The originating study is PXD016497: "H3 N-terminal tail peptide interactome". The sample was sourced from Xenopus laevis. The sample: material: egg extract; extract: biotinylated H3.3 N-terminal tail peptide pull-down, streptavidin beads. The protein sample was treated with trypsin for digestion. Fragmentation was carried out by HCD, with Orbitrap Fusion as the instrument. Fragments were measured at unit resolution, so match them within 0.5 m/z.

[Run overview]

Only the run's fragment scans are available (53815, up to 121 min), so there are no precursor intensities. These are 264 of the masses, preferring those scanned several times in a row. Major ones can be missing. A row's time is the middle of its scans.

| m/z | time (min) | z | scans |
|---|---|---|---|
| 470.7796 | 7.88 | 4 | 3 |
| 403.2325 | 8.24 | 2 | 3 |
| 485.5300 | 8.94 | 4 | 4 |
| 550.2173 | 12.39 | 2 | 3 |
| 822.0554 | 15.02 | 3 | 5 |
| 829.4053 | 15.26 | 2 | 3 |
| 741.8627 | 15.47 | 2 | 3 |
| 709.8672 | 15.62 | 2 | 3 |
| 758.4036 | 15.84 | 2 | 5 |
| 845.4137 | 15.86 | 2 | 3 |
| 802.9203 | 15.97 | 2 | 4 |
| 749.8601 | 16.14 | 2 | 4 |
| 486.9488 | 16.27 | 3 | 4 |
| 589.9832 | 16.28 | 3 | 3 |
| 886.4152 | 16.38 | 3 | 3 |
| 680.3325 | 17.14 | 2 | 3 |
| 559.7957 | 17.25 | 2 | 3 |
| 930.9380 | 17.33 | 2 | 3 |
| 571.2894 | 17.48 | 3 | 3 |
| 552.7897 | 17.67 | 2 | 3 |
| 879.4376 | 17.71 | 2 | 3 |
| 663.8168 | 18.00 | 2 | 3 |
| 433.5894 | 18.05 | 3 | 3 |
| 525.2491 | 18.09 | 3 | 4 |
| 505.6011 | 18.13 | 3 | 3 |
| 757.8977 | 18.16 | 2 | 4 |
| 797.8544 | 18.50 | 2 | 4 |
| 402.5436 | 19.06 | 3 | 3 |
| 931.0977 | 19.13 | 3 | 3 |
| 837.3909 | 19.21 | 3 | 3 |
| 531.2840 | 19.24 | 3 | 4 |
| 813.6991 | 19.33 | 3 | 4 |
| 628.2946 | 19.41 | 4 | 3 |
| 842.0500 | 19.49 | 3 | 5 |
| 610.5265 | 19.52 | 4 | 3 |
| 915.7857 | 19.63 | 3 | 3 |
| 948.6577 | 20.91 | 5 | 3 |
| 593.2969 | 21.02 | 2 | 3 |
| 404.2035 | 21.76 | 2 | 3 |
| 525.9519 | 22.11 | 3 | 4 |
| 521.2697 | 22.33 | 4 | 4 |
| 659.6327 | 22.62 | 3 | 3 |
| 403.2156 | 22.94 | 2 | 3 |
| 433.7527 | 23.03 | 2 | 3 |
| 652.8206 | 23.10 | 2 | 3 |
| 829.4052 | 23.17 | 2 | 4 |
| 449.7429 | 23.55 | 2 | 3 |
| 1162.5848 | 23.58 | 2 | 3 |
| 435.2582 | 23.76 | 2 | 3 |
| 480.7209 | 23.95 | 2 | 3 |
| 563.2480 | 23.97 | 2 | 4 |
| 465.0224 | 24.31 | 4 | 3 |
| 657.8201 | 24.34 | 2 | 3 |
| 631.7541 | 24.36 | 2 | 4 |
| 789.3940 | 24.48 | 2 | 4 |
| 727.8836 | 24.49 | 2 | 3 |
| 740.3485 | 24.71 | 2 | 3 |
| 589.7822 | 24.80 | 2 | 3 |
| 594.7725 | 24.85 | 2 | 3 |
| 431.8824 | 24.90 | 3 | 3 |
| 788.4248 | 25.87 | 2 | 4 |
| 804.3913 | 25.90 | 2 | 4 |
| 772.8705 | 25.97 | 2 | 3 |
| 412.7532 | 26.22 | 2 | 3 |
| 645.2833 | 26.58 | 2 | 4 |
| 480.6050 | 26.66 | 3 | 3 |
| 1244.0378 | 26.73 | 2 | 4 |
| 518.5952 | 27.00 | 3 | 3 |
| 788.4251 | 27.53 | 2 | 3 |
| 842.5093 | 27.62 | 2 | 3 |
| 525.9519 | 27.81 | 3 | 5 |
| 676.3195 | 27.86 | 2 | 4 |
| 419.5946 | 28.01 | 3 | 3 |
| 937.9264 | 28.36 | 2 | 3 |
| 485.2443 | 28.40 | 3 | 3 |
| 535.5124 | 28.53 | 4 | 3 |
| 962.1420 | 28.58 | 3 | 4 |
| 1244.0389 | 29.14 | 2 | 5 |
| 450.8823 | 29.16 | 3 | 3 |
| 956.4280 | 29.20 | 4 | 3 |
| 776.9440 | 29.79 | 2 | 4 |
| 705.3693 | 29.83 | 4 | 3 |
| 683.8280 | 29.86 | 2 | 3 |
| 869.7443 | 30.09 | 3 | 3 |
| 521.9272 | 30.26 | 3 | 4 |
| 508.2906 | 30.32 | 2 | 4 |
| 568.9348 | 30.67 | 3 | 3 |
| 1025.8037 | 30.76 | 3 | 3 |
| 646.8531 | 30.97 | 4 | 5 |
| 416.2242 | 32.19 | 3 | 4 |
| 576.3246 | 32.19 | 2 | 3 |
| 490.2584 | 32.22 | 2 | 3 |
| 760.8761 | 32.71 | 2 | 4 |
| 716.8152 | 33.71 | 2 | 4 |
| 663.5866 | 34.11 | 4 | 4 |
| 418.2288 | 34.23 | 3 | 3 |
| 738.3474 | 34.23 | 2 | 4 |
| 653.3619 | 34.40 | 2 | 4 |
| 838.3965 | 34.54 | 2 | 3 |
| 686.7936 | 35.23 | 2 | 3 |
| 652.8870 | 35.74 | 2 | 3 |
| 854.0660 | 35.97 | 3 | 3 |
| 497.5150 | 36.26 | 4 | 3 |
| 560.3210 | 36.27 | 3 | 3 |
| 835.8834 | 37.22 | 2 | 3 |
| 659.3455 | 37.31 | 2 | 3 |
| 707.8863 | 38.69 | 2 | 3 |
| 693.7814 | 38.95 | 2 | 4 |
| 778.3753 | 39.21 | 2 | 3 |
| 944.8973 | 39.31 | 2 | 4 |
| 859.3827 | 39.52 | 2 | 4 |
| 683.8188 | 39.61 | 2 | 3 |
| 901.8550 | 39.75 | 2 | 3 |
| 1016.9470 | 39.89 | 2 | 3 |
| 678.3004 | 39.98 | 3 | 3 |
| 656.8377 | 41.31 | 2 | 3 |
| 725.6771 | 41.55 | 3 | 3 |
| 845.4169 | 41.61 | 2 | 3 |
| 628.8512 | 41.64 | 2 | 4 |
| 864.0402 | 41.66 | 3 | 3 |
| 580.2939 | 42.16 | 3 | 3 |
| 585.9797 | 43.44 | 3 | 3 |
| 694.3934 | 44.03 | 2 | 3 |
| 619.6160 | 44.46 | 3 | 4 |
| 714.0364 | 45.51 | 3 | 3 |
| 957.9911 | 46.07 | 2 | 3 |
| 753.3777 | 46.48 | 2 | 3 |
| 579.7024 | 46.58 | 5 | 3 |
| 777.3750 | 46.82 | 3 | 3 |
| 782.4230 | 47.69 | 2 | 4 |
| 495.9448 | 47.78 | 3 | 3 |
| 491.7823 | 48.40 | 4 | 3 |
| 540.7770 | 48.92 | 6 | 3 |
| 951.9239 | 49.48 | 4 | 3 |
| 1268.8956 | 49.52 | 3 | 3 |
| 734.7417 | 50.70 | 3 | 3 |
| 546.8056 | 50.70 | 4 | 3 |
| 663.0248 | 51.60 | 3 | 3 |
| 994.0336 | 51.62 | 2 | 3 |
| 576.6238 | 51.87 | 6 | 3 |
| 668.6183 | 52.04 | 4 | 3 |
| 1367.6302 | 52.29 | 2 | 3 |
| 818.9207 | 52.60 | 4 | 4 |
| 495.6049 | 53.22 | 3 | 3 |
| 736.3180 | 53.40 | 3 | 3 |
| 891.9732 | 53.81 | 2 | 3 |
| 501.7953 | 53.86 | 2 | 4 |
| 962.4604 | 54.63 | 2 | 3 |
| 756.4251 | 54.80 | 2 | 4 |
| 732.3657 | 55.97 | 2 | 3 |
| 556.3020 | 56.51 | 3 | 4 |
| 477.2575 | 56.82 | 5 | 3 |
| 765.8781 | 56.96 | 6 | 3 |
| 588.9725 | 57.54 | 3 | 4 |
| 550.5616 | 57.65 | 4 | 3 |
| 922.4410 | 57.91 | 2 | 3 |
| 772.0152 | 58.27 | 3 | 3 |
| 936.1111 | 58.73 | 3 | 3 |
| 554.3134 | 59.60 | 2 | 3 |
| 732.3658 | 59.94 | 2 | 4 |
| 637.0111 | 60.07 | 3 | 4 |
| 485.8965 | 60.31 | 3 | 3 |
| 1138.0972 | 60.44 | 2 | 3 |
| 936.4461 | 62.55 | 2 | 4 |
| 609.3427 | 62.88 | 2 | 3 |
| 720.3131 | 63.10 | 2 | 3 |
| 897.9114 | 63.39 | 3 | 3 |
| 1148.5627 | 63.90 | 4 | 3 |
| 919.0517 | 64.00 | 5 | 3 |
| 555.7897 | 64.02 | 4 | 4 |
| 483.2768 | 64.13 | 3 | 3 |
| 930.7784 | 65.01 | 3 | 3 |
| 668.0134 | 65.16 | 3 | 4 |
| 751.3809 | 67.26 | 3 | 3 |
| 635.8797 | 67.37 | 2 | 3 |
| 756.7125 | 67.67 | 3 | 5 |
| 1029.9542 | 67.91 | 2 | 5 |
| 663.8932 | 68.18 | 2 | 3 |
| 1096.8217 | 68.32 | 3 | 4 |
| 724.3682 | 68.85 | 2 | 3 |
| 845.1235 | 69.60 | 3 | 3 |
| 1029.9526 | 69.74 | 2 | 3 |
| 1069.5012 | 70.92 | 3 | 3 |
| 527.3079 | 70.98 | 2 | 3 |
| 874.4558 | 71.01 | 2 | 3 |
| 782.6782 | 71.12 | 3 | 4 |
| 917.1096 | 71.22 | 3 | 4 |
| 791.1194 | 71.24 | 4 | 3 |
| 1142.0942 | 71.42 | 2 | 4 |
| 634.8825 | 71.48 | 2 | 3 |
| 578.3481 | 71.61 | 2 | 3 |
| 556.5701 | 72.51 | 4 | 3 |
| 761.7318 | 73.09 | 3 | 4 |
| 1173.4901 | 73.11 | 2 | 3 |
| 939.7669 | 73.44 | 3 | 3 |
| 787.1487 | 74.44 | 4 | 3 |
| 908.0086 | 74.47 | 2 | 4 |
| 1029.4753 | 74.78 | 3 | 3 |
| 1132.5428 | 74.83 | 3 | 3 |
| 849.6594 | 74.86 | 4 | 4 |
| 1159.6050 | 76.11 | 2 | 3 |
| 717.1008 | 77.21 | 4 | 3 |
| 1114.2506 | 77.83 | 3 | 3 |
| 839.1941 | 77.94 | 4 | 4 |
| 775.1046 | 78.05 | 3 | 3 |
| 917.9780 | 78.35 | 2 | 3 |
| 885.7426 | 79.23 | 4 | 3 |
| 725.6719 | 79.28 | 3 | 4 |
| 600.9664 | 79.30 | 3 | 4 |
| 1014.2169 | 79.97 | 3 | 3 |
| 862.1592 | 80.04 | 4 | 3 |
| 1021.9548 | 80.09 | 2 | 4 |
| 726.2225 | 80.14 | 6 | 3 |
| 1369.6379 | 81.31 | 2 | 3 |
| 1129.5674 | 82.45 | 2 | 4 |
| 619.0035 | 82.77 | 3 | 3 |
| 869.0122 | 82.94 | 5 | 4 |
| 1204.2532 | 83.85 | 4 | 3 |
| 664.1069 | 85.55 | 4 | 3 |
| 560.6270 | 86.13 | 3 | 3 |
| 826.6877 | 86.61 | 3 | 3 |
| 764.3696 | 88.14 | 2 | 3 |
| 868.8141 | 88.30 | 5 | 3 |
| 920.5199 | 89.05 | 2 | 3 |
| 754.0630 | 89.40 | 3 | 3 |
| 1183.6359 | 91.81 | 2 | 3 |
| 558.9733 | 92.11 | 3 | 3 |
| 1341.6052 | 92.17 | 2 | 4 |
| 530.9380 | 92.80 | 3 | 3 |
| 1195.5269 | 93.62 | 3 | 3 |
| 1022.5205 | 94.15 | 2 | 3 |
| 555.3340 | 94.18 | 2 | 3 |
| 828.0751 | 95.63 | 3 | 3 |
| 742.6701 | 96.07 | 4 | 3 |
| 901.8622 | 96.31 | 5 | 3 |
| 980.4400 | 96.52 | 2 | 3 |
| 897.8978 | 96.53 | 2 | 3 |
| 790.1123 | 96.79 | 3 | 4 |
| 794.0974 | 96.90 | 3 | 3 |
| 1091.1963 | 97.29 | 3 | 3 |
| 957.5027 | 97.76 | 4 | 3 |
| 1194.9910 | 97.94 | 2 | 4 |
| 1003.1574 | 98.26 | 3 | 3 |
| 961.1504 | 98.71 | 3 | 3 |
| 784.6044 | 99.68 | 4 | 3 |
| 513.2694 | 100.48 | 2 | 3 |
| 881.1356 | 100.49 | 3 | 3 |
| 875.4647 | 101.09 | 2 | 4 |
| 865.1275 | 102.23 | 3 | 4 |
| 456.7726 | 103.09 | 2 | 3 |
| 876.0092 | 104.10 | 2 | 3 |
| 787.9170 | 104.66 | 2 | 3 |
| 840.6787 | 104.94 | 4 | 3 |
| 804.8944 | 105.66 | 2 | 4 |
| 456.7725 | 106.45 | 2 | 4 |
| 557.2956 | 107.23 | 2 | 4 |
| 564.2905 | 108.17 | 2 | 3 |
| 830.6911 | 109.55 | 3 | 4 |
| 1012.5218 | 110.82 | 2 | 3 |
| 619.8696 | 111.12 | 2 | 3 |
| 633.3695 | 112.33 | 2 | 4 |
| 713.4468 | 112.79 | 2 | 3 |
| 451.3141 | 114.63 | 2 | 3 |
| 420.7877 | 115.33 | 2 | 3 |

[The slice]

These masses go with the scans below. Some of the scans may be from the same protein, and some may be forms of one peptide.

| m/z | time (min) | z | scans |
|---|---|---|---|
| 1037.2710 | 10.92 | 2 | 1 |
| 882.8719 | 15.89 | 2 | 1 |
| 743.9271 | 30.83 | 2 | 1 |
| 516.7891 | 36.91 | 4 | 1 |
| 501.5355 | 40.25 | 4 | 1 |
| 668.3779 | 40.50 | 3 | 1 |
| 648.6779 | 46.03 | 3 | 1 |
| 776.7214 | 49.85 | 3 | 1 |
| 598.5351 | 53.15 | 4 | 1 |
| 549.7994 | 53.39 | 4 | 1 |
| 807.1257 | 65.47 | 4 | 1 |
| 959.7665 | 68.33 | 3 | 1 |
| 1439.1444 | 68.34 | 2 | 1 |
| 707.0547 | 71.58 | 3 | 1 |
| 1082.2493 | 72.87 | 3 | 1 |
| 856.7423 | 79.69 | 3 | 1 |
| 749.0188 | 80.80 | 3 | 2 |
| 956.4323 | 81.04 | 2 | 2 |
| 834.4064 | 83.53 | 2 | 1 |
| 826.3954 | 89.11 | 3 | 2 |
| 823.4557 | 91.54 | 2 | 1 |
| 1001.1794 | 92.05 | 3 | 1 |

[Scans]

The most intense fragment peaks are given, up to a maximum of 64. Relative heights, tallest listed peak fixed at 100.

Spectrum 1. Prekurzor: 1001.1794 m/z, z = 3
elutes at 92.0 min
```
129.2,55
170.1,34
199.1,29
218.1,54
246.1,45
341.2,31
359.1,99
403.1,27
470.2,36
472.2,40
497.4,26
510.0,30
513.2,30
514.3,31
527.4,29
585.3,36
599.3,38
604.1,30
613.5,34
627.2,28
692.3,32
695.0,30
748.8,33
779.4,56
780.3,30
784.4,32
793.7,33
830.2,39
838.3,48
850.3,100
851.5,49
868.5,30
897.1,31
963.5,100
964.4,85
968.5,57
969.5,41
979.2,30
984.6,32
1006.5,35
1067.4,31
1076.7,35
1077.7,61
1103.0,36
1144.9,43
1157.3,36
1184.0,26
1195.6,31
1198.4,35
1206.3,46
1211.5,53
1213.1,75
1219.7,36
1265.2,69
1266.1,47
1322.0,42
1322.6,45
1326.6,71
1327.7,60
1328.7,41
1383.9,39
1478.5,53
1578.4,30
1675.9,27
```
Candidate peptides:
1. NMIILENRNIDPVSGEEILASVEETSK as its M+1 isotope (confidence 99%)
Annotation:
- a(2)+, 218.1
- b(2)+, 246.1
- b(3)+, 359.1
- b(4)+, 472.2
- b(5)+, 585.3
- y(6)+, 692.3
- y(7)+, 779.4
- y(7)+ M+1, 780.3
- y(16)++, 838.3
- y(8)+, 850.3
- y(8)+ M+1, 851.5
- y(9)+, 963.5
- b(8)+, 984.6
- y(10)+, 1076.7
- b(10)+, 1211.5
- y(23)++, 1265.2
- y(24)++, 1322.0
- b(11)+, 1326.6
- b(11)+ M+1, 1327.7
- b(25)++, 1383.9
- y(14)+, 1478.5

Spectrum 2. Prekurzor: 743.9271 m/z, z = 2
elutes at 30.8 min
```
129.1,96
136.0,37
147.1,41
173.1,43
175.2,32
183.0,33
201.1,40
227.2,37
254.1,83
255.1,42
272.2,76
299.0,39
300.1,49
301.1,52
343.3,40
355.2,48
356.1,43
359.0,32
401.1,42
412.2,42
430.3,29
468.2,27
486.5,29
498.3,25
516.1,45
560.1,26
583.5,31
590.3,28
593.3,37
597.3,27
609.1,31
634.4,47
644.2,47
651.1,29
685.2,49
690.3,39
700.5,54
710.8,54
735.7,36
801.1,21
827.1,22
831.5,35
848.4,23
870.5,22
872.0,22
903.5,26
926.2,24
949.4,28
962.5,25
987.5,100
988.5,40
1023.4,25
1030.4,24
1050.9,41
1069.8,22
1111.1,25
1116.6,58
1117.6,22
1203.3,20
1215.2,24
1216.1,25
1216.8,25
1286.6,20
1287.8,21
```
Candidate peptides:
1. VTAVEGVLKENVTK (confidence 99%)
Annotation:
- y(1)-H2O+, 129.1
- y(1)+, 147.1
- a(2)+, 173.1
- b(2)-H2O+, 183.0
- b(2)+, 201.1
- b(3)-H2O+, 254.1
- b(3)+, 272.2
- y(5)+, 590.3
- y(7)+, 831.5
- y(9)+, 987.5
- y(9)+ M+1, 988.5
- y(10)+, 1116.6
- y(10)+ M+1, 1117.6
- y(12)+, 1286.6

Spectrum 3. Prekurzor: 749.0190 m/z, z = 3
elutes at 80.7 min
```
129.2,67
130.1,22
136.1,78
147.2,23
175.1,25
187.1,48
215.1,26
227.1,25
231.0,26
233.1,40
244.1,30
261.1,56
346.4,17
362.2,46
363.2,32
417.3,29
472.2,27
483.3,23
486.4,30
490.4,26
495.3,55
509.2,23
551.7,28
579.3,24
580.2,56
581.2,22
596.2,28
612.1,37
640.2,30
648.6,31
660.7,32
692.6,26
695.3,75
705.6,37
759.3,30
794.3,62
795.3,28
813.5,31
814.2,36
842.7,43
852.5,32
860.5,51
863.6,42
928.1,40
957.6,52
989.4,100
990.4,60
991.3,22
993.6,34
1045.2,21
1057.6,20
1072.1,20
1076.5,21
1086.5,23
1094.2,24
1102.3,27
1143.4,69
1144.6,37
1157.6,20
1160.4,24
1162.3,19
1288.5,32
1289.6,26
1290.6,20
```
Candidate peptides:
1. NRPDEFTELGEYVDAFSQK (confidence 99%)
Annotation:
- imm(Y), 136.1
- y(1)+, 147.2
- y(3)+, 362.2
- b(4)+, 483.3
- b(8)++, 495.3
- y(4)+, 509.2
- b(9)++, 551.7
- y(5)+, 580.2
- y(5)+ M+1, 581.2
- b(5)+, 612.1
- y(6)+, 695.3
- b(6)+, 759.3
- y(7)+, 794.3
- y(7)+ M+1, 795.3
- y(8)+, 957.6
- b(8)+, 989.4
- b(8)+ M+1, 990.4
- y(9)+, 1086.5
- b(9)+, 1102.3
- y(10)+, 1143.4
- y(10)+ M+1, 1144.6
- b(11)+, 1288.5
- b(11)+ M+1, 1289.6

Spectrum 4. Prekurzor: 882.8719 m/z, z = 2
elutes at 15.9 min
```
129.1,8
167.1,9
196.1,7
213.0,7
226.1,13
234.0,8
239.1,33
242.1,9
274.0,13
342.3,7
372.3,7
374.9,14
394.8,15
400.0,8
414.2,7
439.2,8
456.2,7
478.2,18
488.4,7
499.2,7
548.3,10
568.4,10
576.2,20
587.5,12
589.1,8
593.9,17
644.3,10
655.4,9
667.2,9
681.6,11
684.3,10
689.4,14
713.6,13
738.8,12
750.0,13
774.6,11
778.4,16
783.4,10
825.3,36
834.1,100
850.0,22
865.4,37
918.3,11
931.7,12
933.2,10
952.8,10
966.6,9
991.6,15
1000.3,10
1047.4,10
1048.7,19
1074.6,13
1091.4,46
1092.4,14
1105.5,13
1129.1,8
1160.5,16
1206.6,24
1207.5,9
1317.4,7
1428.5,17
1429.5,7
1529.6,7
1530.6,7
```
Candidate peptides:
1. RCAWDAGQCEPCGGGVR (confidence 25%)
Annotation:
- a(1)+, 129.1
- b(2)-H2O+, 242.1
- y(2)+, 274.0
- y(9)++, 439.2
- b(4)-H2O+, 499.2
- y(6)+, 548.3
- b(13)++, 689.4
- b(9)+, 991.6

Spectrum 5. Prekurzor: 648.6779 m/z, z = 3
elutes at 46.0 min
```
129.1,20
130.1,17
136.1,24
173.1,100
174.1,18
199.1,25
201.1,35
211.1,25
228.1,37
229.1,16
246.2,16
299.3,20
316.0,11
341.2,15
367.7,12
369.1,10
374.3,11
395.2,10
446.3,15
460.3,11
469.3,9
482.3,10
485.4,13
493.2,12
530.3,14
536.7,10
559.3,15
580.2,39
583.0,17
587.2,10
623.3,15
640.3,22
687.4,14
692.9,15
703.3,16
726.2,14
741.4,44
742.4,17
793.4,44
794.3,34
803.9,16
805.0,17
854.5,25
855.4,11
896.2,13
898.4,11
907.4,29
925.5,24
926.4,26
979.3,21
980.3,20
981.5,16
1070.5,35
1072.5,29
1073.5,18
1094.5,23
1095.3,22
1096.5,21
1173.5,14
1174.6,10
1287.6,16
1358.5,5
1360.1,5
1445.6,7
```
Candidate peptides:
1. VQASLSANTFAITGHAEVK (confidence 99%)
Annotation:
- y(1)-H2O+, 129.1
- b(2)-NH3+, 211.1
- b(2)+, 228.1
- y(2)+, 246.2
- b(3)+, 299.3
- b(4)-NH3+, 369.1
- y(4)+, 446.3
- y(10)++ or b(11)-H2O++, 536.7
- y(11)++, 587.2
- y(6)-NH3+, 623.3
- y(6)+, 640.3
- y(7)+, 741.4
- y(7)+ M+1, 742.4
- y(8)+, 854.5
- y(8)+ M+1, 855.4
- y(9)-H2O+, 907.4
- y(9)+, 925.5
- y(10)+, 1072.5
- y(10)+ M+1, 1073.5
- y(11)+, 1173.5
- y(11)+ M+1, 1174.6
- y(12)+, 1287.6
- y(13)+, 1358.5
- y(14)+, 1445.6

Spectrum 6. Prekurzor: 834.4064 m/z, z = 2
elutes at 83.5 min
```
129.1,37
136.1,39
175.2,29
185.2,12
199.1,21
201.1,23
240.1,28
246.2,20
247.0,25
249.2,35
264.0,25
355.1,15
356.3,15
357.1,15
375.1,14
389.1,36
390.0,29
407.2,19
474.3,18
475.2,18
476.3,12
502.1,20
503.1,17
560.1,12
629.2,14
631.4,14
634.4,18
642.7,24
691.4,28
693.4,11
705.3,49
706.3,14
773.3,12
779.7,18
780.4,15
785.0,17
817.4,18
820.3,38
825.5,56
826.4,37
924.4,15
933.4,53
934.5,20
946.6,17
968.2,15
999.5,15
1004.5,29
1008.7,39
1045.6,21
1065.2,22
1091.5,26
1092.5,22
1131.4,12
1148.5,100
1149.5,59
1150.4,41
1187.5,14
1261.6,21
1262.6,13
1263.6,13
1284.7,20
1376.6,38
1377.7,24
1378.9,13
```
Candidate peptides:
1. QYDIGSALDAMQSIR (confidence 99%)
Annotation:
- imm(Y), 136.1
- y(1)+, 175.2
- y(3)+, 375.1
- b(3)-H2O+, 389.1
- b(3)+, 407.2
- b(5)-NH3+, 560.1
- y(12)++, 631.4
- y(5)+, 634.4
- y(6)+, 705.3
- y(6)+ M+1, 706.3
- y(7)+, 820.3
- p-H2O++, 825.5
- y(8)+, 933.4
- y(8)+ M+1, 934.5
- y(9)+, 1004.5
- y(10)+, 1091.5
- y(10)+ M+1, 1092.5
- y(11)+, 1148.5
- y(11)+ M+1, 1149.5
- y(12)+, 1261.6
- y(12)+ M+1, 1262.6
- y(13)+, 1376.6
- y(13)+ M+1, 1377.7

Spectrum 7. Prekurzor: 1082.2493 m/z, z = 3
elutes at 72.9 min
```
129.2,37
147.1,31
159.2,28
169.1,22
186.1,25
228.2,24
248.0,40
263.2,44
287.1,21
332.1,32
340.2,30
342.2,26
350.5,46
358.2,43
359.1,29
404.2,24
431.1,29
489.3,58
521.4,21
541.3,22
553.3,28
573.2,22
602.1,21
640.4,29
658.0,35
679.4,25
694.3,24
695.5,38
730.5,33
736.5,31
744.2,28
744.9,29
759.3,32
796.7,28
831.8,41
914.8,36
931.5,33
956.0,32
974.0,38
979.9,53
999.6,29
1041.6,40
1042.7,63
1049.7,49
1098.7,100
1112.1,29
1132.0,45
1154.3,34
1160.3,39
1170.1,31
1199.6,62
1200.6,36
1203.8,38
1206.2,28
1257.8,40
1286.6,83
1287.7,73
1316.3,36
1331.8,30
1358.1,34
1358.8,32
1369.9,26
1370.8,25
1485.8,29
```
Candidate peptides:
1. MMSVVQTKPVQTSAITGQASTGPLTQIIQTK (confidence 99%)
Annotation:
- y(1)-H2O+, 129.2
- y(1)+, 147.1
- y(2)+, 248.0
- b(2)+, 263.2
- b(3)-H2O+, 332.1
- b(4)-H2O+, 431.1
- y(4)+, 489.3
- y(9)++, 521.4
- y(5)+, 602.1
- y(13)++, 679.4
- y(6)+, 730.5
- b(14)++, 744.9
- y(18)++, 914.8
- b(19)++, 979.9
- y(20)-H2O++, 999.6
- y(9)+, 1041.6
- y(10)+, 1098.7
- y(11)+, 1199.6
- y(11)+ M+1, 1200.6
- y(12)+, 1286.6
- y(12)+ M+1, 1287.7
- y(13)+, 1358.1
- b(27)-H2O++, 1369.9
- y(14)+, 1485.8

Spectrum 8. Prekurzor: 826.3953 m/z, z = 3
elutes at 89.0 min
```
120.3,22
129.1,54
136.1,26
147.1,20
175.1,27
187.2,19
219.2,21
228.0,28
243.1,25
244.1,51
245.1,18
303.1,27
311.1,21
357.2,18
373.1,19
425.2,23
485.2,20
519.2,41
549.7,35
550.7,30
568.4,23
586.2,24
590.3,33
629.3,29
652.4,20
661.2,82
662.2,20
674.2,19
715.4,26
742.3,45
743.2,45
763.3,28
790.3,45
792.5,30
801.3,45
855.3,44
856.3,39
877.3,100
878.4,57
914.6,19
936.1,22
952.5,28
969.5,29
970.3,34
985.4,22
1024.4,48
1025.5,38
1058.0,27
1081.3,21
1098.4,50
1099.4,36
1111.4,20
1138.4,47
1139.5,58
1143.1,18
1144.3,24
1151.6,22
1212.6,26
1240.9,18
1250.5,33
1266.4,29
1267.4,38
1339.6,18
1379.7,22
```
Candidate peptides:
1. HFTENLLNELQNFSEAASEQR (confidence 99%)
Annotation:
- y(1)+, 175.1
- y(2)+, 303.1
- b(8)++, 485.2
- y(4)+, 519.2
- b(9)++, 549.7
- y(5)+, 590.3
- b(5)+, 629.3
- y(6)+, 661.2
- y(6)+ M+1, 662.2
- b(6)+, 742.3
- y(7)+, 790.3
- b(13)++, 801.3
- b(7)+, 855.3
- y(8)+, 877.3
- y(8)+ M+1, 878.4
- b(8)+, 969.5
- y(9)+, 1024.4
- y(9)+ M+1, 1025.5
- b(9)+, 1098.4
- b(9)+ M+1, 1099.4
- y(10)+, 1138.4
- b(20)-H2O++, 1143.1
- y(11)+, 1266.4
- b(11)+, 1339.6
- y(12)+, 1379.7

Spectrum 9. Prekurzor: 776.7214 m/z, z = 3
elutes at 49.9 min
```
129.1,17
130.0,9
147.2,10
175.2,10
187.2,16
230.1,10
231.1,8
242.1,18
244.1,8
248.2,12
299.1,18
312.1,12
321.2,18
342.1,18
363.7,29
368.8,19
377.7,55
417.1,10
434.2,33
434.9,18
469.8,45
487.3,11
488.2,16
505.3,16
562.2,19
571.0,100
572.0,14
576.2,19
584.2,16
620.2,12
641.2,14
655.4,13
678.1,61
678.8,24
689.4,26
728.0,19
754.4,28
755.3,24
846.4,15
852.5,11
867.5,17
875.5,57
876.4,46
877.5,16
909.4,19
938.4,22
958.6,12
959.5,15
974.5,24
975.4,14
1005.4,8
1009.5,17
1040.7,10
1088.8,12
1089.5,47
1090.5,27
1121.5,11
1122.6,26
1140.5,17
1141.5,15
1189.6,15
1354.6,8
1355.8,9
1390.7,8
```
Candidate peptides:
1. MREHSLLASDVDVGELAQETK (confidence 99%)
Annotation:
- y(1)-H2O+, 129.1
- y(1)+, 147.2
- y(4)-H2O++, 244.1
- y(2)+, 248.2
- b(5)++, 321.2
- b(6)++, 377.7
- b(3)+, 417.1
- b(7)++, 434.2
- b(8)++, 469.8
- y(4)-NH3+ or y(9)++, 488.2
- y(4)+, 505.3
- b(10)++, 571.0
- y(5)+, 576.2
- b(11)++, 620.2
- b(5)+, 641.2
- b(12)++, 678.1
- y(6)+, 689.4
- b(6)+, 754.4
- b(7)+, 867.5
- y(8)+, 875.5
- b(8)+, 938.4
- y(9)+, 974.5
- y(9)+ M+1, 975.4
- y(10)+, 1089.5
- y(10)+ M+1, 1090.5
- b(10)+, 1140.5
- b(10)+ M+1, 1141.5
- b(12)+, 1354.6
- y(13)+, 1390.7

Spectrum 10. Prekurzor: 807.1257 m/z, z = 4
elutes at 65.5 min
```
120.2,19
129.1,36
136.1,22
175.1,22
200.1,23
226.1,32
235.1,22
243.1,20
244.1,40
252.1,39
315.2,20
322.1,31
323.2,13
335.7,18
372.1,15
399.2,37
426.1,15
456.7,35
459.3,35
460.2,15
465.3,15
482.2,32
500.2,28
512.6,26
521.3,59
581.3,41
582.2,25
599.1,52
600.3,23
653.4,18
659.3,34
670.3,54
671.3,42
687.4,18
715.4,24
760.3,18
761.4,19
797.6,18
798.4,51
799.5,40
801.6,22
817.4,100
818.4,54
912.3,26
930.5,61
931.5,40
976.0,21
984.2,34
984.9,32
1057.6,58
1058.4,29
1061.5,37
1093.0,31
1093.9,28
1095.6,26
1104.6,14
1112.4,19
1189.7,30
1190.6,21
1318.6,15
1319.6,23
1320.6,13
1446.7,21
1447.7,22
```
Candidate peptides:
1. NHFTVAQNEAFDNQYQEQMLGTSLHFR (confidence 99%)
Annotation:
- imm(Y), 136.1
- y(1)+, 175.1
- b(3)++, 200.1
- b(2)-NH3+, 235.1
- b(2)+, 252.1
- y(2)+, 322.1
- b(6)++, 335.7
- b(3)+, 399.2
- b(8)++, 456.7
- y(3)+, 459.3
- y(3)+ M+1, 460.2
- b(4)+, 500.2
- b(9)++, 521.3
- b(5)-H2O+, 581.3
- b(5)+, 599.1
- b(5)+ M+1, 600.3
- b(6)-NH3+, 653.4
- y(5)+, 659.3
- b(6)+, 670.3
- y(6)+, 760.3
- b(7)+, 798.4
- y(7)+, 817.4
- y(7)+ M+1, 818.4
- b(8)+, 912.3
- y(8)+, 930.5
- y(8)+ M+1, 931.5
- y(16)++, 984.2
- y(17)++, 1057.6
- y(9)+, 1061.5
- y(18)++, 1093.0
- b(10)+, 1112.4
- y(10)+, 1189.7
- y(10)+ M+1, 1190.6
- y(11)+, 1318.6
- y(12)+, 1446.7
- y(12)+ M+1, 1447.7

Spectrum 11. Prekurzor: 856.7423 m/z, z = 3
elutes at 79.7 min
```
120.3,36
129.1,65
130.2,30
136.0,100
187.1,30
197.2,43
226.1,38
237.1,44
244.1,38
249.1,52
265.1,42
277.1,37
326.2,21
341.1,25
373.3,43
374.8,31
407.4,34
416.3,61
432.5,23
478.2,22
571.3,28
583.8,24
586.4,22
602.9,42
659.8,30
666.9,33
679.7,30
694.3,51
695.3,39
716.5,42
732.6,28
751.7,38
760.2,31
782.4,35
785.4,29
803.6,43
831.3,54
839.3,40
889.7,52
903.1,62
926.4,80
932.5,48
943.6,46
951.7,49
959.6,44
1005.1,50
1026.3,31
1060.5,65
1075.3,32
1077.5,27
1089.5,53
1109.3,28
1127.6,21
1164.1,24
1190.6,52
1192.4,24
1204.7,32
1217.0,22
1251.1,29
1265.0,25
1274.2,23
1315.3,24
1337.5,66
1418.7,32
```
Candidate peptides:
1. FEENMIKDEDIEMLHSVVSFR (confidence 99%)
Annotation:
- imm(F), 120.3
- a(2)+, 249.1
- b(2)+, 277.1
- b(5)++, 326.2
- y(7)++, 416.3
- y(12)+++, 478.2
- y(10)++, 602.9
- y(11)++, 659.8
- y(6)+, 694.3
- y(7)+, 831.3
- y(14)++, 839.3
- y(15)++, 903.1
- y(16)++, 959.6
- y(9)+, 1075.3
- y(10)+, 1204.7

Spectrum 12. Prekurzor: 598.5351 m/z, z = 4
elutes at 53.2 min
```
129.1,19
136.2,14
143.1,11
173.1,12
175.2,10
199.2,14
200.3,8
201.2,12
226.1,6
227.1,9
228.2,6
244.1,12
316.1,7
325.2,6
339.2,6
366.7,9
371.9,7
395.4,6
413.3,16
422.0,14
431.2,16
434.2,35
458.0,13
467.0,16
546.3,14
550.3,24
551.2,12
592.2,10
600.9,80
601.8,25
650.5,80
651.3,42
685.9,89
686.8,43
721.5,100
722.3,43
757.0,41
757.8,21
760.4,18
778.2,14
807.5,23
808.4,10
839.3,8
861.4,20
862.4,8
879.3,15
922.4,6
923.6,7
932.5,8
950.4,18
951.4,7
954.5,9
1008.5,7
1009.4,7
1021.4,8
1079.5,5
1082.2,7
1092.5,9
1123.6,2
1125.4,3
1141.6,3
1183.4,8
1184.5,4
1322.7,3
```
Candidate peptides:
1. EYRDLTTAAAVTQCYRDMGAR (confidence 99%)
Annotation:
- imm(Y), 136.2
- y(1)+, 175.2
- b(5)++, 339.2
- b(3)-H2O+ or b(7)-H2O++, 431.2
- y(4)+, 434.2
- y(9)++, 550.3
- y(10)++, 600.9
- y(11)++, 650.5
- y(12)++, 685.9
- y(13)++, 721.5
- y(14)++, 757.0
- b(6)-H2O+, 760.4
- b(6)+, 778.2
- y(15)++, 807.5
- b(7)-H2O+, 861.4
- b(7)+, 879.3
- b(8)-H2O+, 932.5
- b(8)+, 950.4
- b(8)+ M+1, 951.4
- b(9)+, 1021.4
- y(9)-NH3+, 1082.2
- b(10)+, 1092.5
- y(10)-NH3+, 1183.4
- y(10)-NH3+ M+1, 1184.5

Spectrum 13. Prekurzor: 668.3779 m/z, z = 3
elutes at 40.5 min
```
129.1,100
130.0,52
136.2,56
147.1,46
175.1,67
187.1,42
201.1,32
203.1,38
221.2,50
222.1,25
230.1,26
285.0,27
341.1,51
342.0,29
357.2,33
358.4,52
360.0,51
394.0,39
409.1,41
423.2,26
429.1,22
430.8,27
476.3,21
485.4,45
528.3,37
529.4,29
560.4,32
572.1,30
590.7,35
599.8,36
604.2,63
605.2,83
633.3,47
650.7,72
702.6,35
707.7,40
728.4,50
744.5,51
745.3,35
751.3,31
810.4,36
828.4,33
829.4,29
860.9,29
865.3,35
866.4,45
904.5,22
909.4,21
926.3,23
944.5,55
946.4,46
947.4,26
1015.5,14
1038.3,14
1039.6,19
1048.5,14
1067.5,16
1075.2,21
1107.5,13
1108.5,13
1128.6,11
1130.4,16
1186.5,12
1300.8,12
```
Candidate peptides:
1. THHTILPGSIAFSLPQRK (confidence 99%)
Annotation:
- y(1)-H2O+, 129.1
- y(1)+, 147.1
- b(8)++, 429.1
- y(4)+, 528.3
- y(12)++, 650.7
- y(13)++, 707.7
- y(6)+, 728.4
- b(9)+, 944.5
- y(8)+, 946.4
- y(8)+ M+1, 947.4
- b(10)-H2O+, 1039.6
- b(11)+, 1128.6
- y(12)+, 1300.8

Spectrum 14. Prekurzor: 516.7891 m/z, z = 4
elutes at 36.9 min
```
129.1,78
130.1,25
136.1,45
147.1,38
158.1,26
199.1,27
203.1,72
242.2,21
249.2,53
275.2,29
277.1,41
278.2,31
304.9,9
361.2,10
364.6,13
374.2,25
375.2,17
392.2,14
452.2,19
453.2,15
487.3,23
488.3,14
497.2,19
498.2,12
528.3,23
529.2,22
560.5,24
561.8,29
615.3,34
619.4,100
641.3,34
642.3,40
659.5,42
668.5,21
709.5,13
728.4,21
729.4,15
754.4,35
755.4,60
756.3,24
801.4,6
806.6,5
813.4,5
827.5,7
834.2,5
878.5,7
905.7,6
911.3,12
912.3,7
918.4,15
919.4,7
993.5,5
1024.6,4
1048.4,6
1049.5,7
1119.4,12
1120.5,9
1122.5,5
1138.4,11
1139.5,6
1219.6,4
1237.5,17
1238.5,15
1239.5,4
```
Candidate peptides:
1. VGKDHVLEDEDVIQIVKK (confidence 99%)
Annotation:
- a(2)+ or y(1)-H2O+, 129.1
- y(1)+, 147.1
- y(2)+, 275.2
- y(3)+, 374.2
- y(4)+, 487.3
- b(9)++, 497.2
- b(10)++, 561.8
- y(5)+, 615.3
- b(11)++, 619.4
- y(6)+, 728.4
- y(13)-H2O++, 755.4
- y(7)+, 827.5
- b(8)+, 878.5
- b(9)+, 993.5
- b(10)+, 1122.5
- b(11)-H2O+, 1219.6
- b(11)+, 1237.5
- b(11)+ M+1, 1238.5

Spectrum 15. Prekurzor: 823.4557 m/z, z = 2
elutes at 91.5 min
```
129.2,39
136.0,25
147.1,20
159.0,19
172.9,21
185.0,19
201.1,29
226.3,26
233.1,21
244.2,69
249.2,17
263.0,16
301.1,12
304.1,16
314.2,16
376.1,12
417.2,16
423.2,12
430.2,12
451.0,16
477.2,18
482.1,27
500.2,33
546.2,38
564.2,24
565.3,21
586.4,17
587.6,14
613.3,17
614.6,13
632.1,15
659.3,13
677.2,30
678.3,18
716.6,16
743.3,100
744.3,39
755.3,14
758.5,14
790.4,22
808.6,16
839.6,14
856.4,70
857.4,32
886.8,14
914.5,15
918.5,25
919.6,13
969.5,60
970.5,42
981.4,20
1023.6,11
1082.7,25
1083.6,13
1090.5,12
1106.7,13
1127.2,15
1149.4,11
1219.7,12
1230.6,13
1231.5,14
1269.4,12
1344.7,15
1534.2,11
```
Candidate peptides:
1. ISTDFLLLPTDSVPK (confidence 99%)
Annotation:
- y(1)+, 147.1
- b(2)+, 201.1
- y(2)+, 244.2
- b(4)+, 417.2
- y(4)+, 430.2
- b(5)-H2O+, 546.2
- b(5)+, 564.2
- b(6)-H2O+, 659.3
- b(6)+, 677.2
- b(6)+ M+1, 678.3
- y(7)+, 743.3
- y(7)+ M+1, 744.3
- b(7)+, 790.4
- y(8)+, 856.4
- y(8)+ M+1, 857.4
- y(9)+, 969.5
- y(9)+ M+1, 970.5
- y(10)+, 1082.7
- y(10)+ M+1, 1083.6
- y(12)+, 1344.7

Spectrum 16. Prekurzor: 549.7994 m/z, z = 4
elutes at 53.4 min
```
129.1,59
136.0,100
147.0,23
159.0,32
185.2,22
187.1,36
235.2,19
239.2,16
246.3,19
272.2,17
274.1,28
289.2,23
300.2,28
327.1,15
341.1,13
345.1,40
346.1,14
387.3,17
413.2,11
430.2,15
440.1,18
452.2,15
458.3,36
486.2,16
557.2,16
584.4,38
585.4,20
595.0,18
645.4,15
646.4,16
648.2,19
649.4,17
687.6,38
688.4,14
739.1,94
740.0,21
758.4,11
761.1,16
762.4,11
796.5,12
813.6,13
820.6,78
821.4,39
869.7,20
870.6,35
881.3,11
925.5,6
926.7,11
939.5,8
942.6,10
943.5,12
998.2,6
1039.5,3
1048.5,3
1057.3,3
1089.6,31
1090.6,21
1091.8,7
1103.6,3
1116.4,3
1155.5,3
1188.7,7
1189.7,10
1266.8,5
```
Candidate peptides:
1. ASGEIVYCGQVFEKTPLKVK (confidence 99%)
Annotation:
- y(1)-H2O+, 129.1
- imm(Y), 136.0
- y(1)+, 147.0
- b(2)+, 159.0
- y(2)+, 246.3
- b(4)-H2O+, 327.1
- b(4)+, 345.1
- a(5)+, 430.2
- b(5)+, 458.3
- b(6)+, 557.2
- y(5)+, 584.4
- y(10)++, 595.0
- y(12)++, 687.6
- y(13)++, 739.1
- y(7)-NH3+, 796.5
- y(7)+, 813.6
- y(14)++, 820.6
- y(8)-NH3+, 925.5
- y(16)++, 926.7
- y(8)+, 942.6
- y(9)+, 1089.6
- y(9)+ M+1, 1090.6
- y(10)+, 1188.7

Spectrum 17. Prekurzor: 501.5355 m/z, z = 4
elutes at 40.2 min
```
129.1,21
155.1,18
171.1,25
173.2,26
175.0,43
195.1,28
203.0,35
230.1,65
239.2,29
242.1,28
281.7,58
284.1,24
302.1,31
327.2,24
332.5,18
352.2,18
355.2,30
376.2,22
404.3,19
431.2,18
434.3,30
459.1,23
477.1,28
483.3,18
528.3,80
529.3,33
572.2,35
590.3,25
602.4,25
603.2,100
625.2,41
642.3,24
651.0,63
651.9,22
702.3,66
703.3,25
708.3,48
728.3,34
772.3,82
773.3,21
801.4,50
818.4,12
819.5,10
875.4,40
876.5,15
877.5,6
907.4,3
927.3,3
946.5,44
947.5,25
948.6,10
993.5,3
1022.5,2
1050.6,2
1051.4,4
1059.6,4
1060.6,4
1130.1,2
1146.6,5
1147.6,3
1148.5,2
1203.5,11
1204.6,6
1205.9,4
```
Same neutral mass as scan 13, in a different charge state and at about the same time. Shared peaks include that scan's y(4)+, y(6)+, y(8)+ and y(12)++.
Candidate peptides:
1. THHTILPGSIAFSLPQRK (confidence 99%)
Annotation:
- y(1)-H2O+, 129.1
- b(4)++ or b(2)+, 239.2
- b(6)++, 352.2
- b(3)+, 376.2
- y(3)+, 431.2
- y(12)+++, 434.3
- b(4)-H2O+, 459.1
- b(4)+, 477.1
- y(4)+, 528.3
- b(5)-H2O+, 572.2
- b(5)+, 590.3
- y(11)++, 602.4
- y(12)-NH3++ or y(12)-H2O++, 642.3
- y(12)++, 651.0
- y(6)+, 728.3
- y(7)+, 875.4
- y(7)+ M+1, 876.5
- y(8)+, 946.5
- y(8)+ M+1, 947.5
- y(9)+, 1059.6
- y(10)+, 1146.6
- y(10)+ M+1, 1147.6
- y(11)+, 1203.5
- y(11)+ M+1, 1204.6

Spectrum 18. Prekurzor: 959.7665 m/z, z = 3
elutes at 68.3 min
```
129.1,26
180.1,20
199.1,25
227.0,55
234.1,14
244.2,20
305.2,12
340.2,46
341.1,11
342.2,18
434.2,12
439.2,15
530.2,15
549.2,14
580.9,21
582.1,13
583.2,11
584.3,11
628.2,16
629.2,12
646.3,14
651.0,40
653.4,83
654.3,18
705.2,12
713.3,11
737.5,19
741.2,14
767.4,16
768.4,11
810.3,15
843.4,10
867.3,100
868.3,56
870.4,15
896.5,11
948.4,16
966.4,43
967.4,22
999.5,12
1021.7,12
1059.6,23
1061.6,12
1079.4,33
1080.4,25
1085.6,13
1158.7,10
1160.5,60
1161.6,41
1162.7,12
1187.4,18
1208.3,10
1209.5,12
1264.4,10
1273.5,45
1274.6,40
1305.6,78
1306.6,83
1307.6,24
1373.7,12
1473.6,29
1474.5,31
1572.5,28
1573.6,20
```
Candidate peptides:
1. ASKPEDIEEEDDDVPELVGNFDEASK (confidence 99%)
Annotation:
- y(1)-H2O+, 129.1
- y(2)+, 234.1
- y(3)+, 305.2
- y(4)+, 434.2
- y(5)+, 549.2
- b(6)+, 628.2
- y(12)++, 653.4
- a(7)+, 713.3
- b(13)++, 737.5
- b(7)+, 741.2
- y(7)+, 810.3
- y(8)+, 867.3
- y(8)+ M+1, 868.3
- b(8)+, 870.4
- y(9)-H2O+, 948.4
- y(9)+, 966.4
- y(9)+ M+1, 967.4
- b(9)+, 999.5
- y(10)+, 1079.4
- y(10)+ M+1, 1080.4
- y(12)+, 1305.6
- b(13)+, 1473.6
- b(13)+ M+1, 1474.5
- b(14)+, 1572.5
- b(14)+ M+1, 1573.6

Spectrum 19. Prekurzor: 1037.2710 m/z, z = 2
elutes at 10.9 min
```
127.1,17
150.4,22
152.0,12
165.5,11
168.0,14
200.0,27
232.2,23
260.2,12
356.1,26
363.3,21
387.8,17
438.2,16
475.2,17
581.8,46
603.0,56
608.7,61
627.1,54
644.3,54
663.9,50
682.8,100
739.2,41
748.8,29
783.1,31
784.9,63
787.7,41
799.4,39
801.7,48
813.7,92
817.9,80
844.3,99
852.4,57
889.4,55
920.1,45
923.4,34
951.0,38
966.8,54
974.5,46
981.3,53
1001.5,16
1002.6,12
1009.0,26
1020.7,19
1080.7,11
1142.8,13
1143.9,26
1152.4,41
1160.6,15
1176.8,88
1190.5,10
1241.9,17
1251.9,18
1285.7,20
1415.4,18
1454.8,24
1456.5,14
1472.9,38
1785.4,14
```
Candidate peptides: no confident match

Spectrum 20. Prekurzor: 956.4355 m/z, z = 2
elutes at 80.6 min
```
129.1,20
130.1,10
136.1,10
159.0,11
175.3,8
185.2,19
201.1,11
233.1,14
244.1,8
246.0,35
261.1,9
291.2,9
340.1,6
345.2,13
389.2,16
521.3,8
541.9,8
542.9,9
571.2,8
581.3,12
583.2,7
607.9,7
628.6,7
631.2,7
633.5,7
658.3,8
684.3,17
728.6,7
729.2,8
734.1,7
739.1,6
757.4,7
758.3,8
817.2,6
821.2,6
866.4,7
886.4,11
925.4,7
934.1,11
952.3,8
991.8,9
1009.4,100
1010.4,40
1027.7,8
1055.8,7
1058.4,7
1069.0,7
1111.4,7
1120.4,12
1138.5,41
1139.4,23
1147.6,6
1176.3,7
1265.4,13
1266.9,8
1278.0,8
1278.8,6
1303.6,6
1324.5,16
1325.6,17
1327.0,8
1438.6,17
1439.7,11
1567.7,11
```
Candidate peptides:
1. MNVENWEPVEYFQAR (confidence 99%)
Annotation:
- imm(Y), 136.1
- imm(W), 159.0
- b(2)+ or y(2)+, 246.0
- b(3)+, 345.2
- y(4)+, 521.3
- b(5)-NH3+, 571.2
- y(5)+, 684.3
- b(6)-NH3+, 757.4
- y(8)+, 1009.4
- y(8)+ M+1, 1010.4
- y(9)+, 1138.5
- y(9)+ M+1, 1139.4
- y(10)+, 1324.5
- y(11)+, 1438.6
- y(11)+ M+1, 1439.7
- y(12)+, 1567.7

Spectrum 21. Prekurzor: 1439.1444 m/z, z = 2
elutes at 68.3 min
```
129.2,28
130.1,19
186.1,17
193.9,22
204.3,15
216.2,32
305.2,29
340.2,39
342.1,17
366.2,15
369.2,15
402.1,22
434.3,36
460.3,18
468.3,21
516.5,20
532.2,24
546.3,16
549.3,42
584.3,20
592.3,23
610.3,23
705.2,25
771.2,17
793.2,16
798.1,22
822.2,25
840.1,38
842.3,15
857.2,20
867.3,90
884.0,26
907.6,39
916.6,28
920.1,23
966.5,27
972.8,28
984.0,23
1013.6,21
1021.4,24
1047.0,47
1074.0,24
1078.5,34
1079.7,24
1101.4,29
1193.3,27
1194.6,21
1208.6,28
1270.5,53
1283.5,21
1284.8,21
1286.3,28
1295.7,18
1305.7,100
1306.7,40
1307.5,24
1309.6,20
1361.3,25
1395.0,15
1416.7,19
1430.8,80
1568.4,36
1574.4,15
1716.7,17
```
The same neutral mass as scan 18, in a different charge state and at about the same time. The peaks in common include that scan's y(3)+, y(4)+, y(5)+, y(8)+, y(9)+ and y(12)+.
Candidate peptides:
1. ASKPEDIEEEDDDVPELVGNFDEASK (confidence 90%)
Annotation:
- y(3)+, 305.2
- b(4)-H2O+, 366.2
- y(4)+, 434.3
- y(5)-NH3+, 532.2
- y(5)+, 549.3
- b(6)-H2O+, 610.3
- y(8)+, 867.3
- y(9)+, 966.5
- y(11)+, 1208.6
- y(12)+, 1305.7
- y(12)+ M+1, 1306.7

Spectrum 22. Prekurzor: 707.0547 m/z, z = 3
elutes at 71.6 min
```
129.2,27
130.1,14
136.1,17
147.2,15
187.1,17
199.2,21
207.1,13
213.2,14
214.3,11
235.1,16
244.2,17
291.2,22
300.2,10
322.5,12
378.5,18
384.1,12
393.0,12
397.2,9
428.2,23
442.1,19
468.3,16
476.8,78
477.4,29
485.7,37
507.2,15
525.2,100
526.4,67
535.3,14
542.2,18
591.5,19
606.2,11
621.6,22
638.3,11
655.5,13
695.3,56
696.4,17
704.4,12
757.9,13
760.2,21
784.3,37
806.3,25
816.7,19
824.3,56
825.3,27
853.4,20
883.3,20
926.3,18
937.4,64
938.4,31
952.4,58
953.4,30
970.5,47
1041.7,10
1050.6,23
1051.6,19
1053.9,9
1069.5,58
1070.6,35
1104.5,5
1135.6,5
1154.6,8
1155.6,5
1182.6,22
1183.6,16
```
Candidate peptides:
1. NSDRTPLVSVLLEGLPHSGK (confidence 99%)
Annotation:
- y(1)+, 147.2
- y(2)-NH3+, 187.1
- y(3)+, 291.2
- y(4)+, 428.2
- b(8)++, 442.1
- b(9)++, 485.7
- y(5)-H2O+, 507.2
- y(5)+, 525.2
- b(10)++, 535.3
- y(6)+, 638.3
- y(7)+, 695.3
- y(7)+ M+1, 696.4
- b(7)+, 784.3
- y(8)+, 824.3
- y(8)+ M+1, 825.3
- b(8)+, 883.3
- y(9)+, 937.4
- y(9)+ M+1, 938.4
- b(9)-H2O+, 952.4
- b(9)-H2O+ M+1, 953.4
- b(9)+, 970.5
- y(10)+, 1050.6
- y(10)+ M+1, 1051.6
- b(10)+, 1069.5
- b(10)+ M+1, 1070.6
- a(11)+, 1154.6
- b(11)+, 1182.6
- b(11)+ M+1, 1183.6

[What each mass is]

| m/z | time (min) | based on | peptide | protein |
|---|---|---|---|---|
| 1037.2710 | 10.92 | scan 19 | unknown | - |
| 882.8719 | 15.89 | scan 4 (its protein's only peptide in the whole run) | RCAWDAGQCEPCGGGVR (only a guess) | epha8.L, if the peptide is right (rests on one peptide) |
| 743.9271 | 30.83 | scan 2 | VTAVEGVLKENVTK | edc4 |
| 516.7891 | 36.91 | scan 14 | VGKDHVLEDEDVIQIVKK | drg1 |
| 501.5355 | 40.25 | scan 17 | THHTILPGSIAFSLPQRK | nsf.L |
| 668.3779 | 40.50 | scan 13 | THHTILPGSIAFSLPQRK | nsf.L |
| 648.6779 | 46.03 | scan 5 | VQASLSANTFAITGHAEVK | btf3l4 |
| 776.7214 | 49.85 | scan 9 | MREHSLLASDVDVGELAQETK | nsf.L |
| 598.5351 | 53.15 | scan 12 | EYRDLTTAAAVTQCYRDMGAR | 60S ribosomal protein L18a (A0A974HR59) |
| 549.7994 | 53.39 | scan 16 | ASGEIVYCGQVFEKTPLKVK | 60S ribosomal protein L18a (A0A974HR59) |
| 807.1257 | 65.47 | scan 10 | NHFTVAQNEAFDNQYQEQMLGTSLHFR | Sulfotransferase (Q5EAW0) |
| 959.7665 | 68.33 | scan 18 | ASKPEDIEEEDDDVPELVGNFDEASK | btf3l4 |
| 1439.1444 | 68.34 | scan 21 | ASKPEDIEEEDDDVPELVGNFDEASK | btf3l4 |
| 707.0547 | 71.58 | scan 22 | NSDRTPLVSVLLEGLPHSGK | nsf.L |
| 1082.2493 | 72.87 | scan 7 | MMSVVQTKPVQTSAITGQASTGPLTQIIQTK | hcfc1.S |
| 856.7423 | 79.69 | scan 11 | FEENMIKDEDIEMLHSVVSFR | Sulfotransferase (Q5EAW0) |
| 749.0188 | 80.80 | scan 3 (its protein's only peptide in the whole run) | NRPDEFTELGEYVDAFSQK | snx7.L (rests on one peptide) |
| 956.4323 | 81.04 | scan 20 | MNVENWEPVEYFQAR | Sulfotransferase (Q5EAW0) |
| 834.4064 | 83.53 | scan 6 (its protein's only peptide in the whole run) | QYDIGSALDAMQSIR | sqstm1.L (rests on one peptide) |
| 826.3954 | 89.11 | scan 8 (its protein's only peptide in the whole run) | HFTENLLNELQNFSEAASEQR | knstrn.L (rests on one peptide) |
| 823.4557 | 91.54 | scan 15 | ISTDFLLLPTDSVPK | edc4 |
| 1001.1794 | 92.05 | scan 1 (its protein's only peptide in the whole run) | NMIILENRNIDPVSGEEILASVEETSK as its M+1 isotope | knstrn.L (rests on one peptide) |

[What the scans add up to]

- Scans 1 and 8: 2 peptides of Small kinetochore-associated protein isoform X1 (knstrn.L, A0A1L8FB00). These scans cover residues 142-168 and 175-195 of its 242 residues.
- Scans 2 and 15: 2 peptides of Enhancer of mRNA-decapping protein 4 (edc4, Q7ZXT3). These scans cover residues 570-584 and 1064-1077 of its 1391 residues.
- Scans 5, 18 and 21: 2 peptides of Transcription factor BTF3 homolog 4 (btf3l4, Q4KLF5). These scans cover residues 74-92 and 129-154 of its 158 residues.
- Scans 9, 13, 17 and 22: 3 peptides of Vesicle-fusing ATPase (nsf.L, A0A8J1LQF9). These scans cover residues 51-68, 414-434 and 530-549 of its 746 residues.
- Scans 10, 11 and 20: 3 peptides of Sulfotransferase (MGC85017, Q5EAW0). These scans cover residues 4-24, 31-45 and 274-300 of its 303 residues.
- Scans 12 and 16: 2 peptides of 60S ribosomal protein L18a (XELAEV_18021206mg, A0A974HR59). These scans cover residues 78-97 and 117-137 of its 197 residues.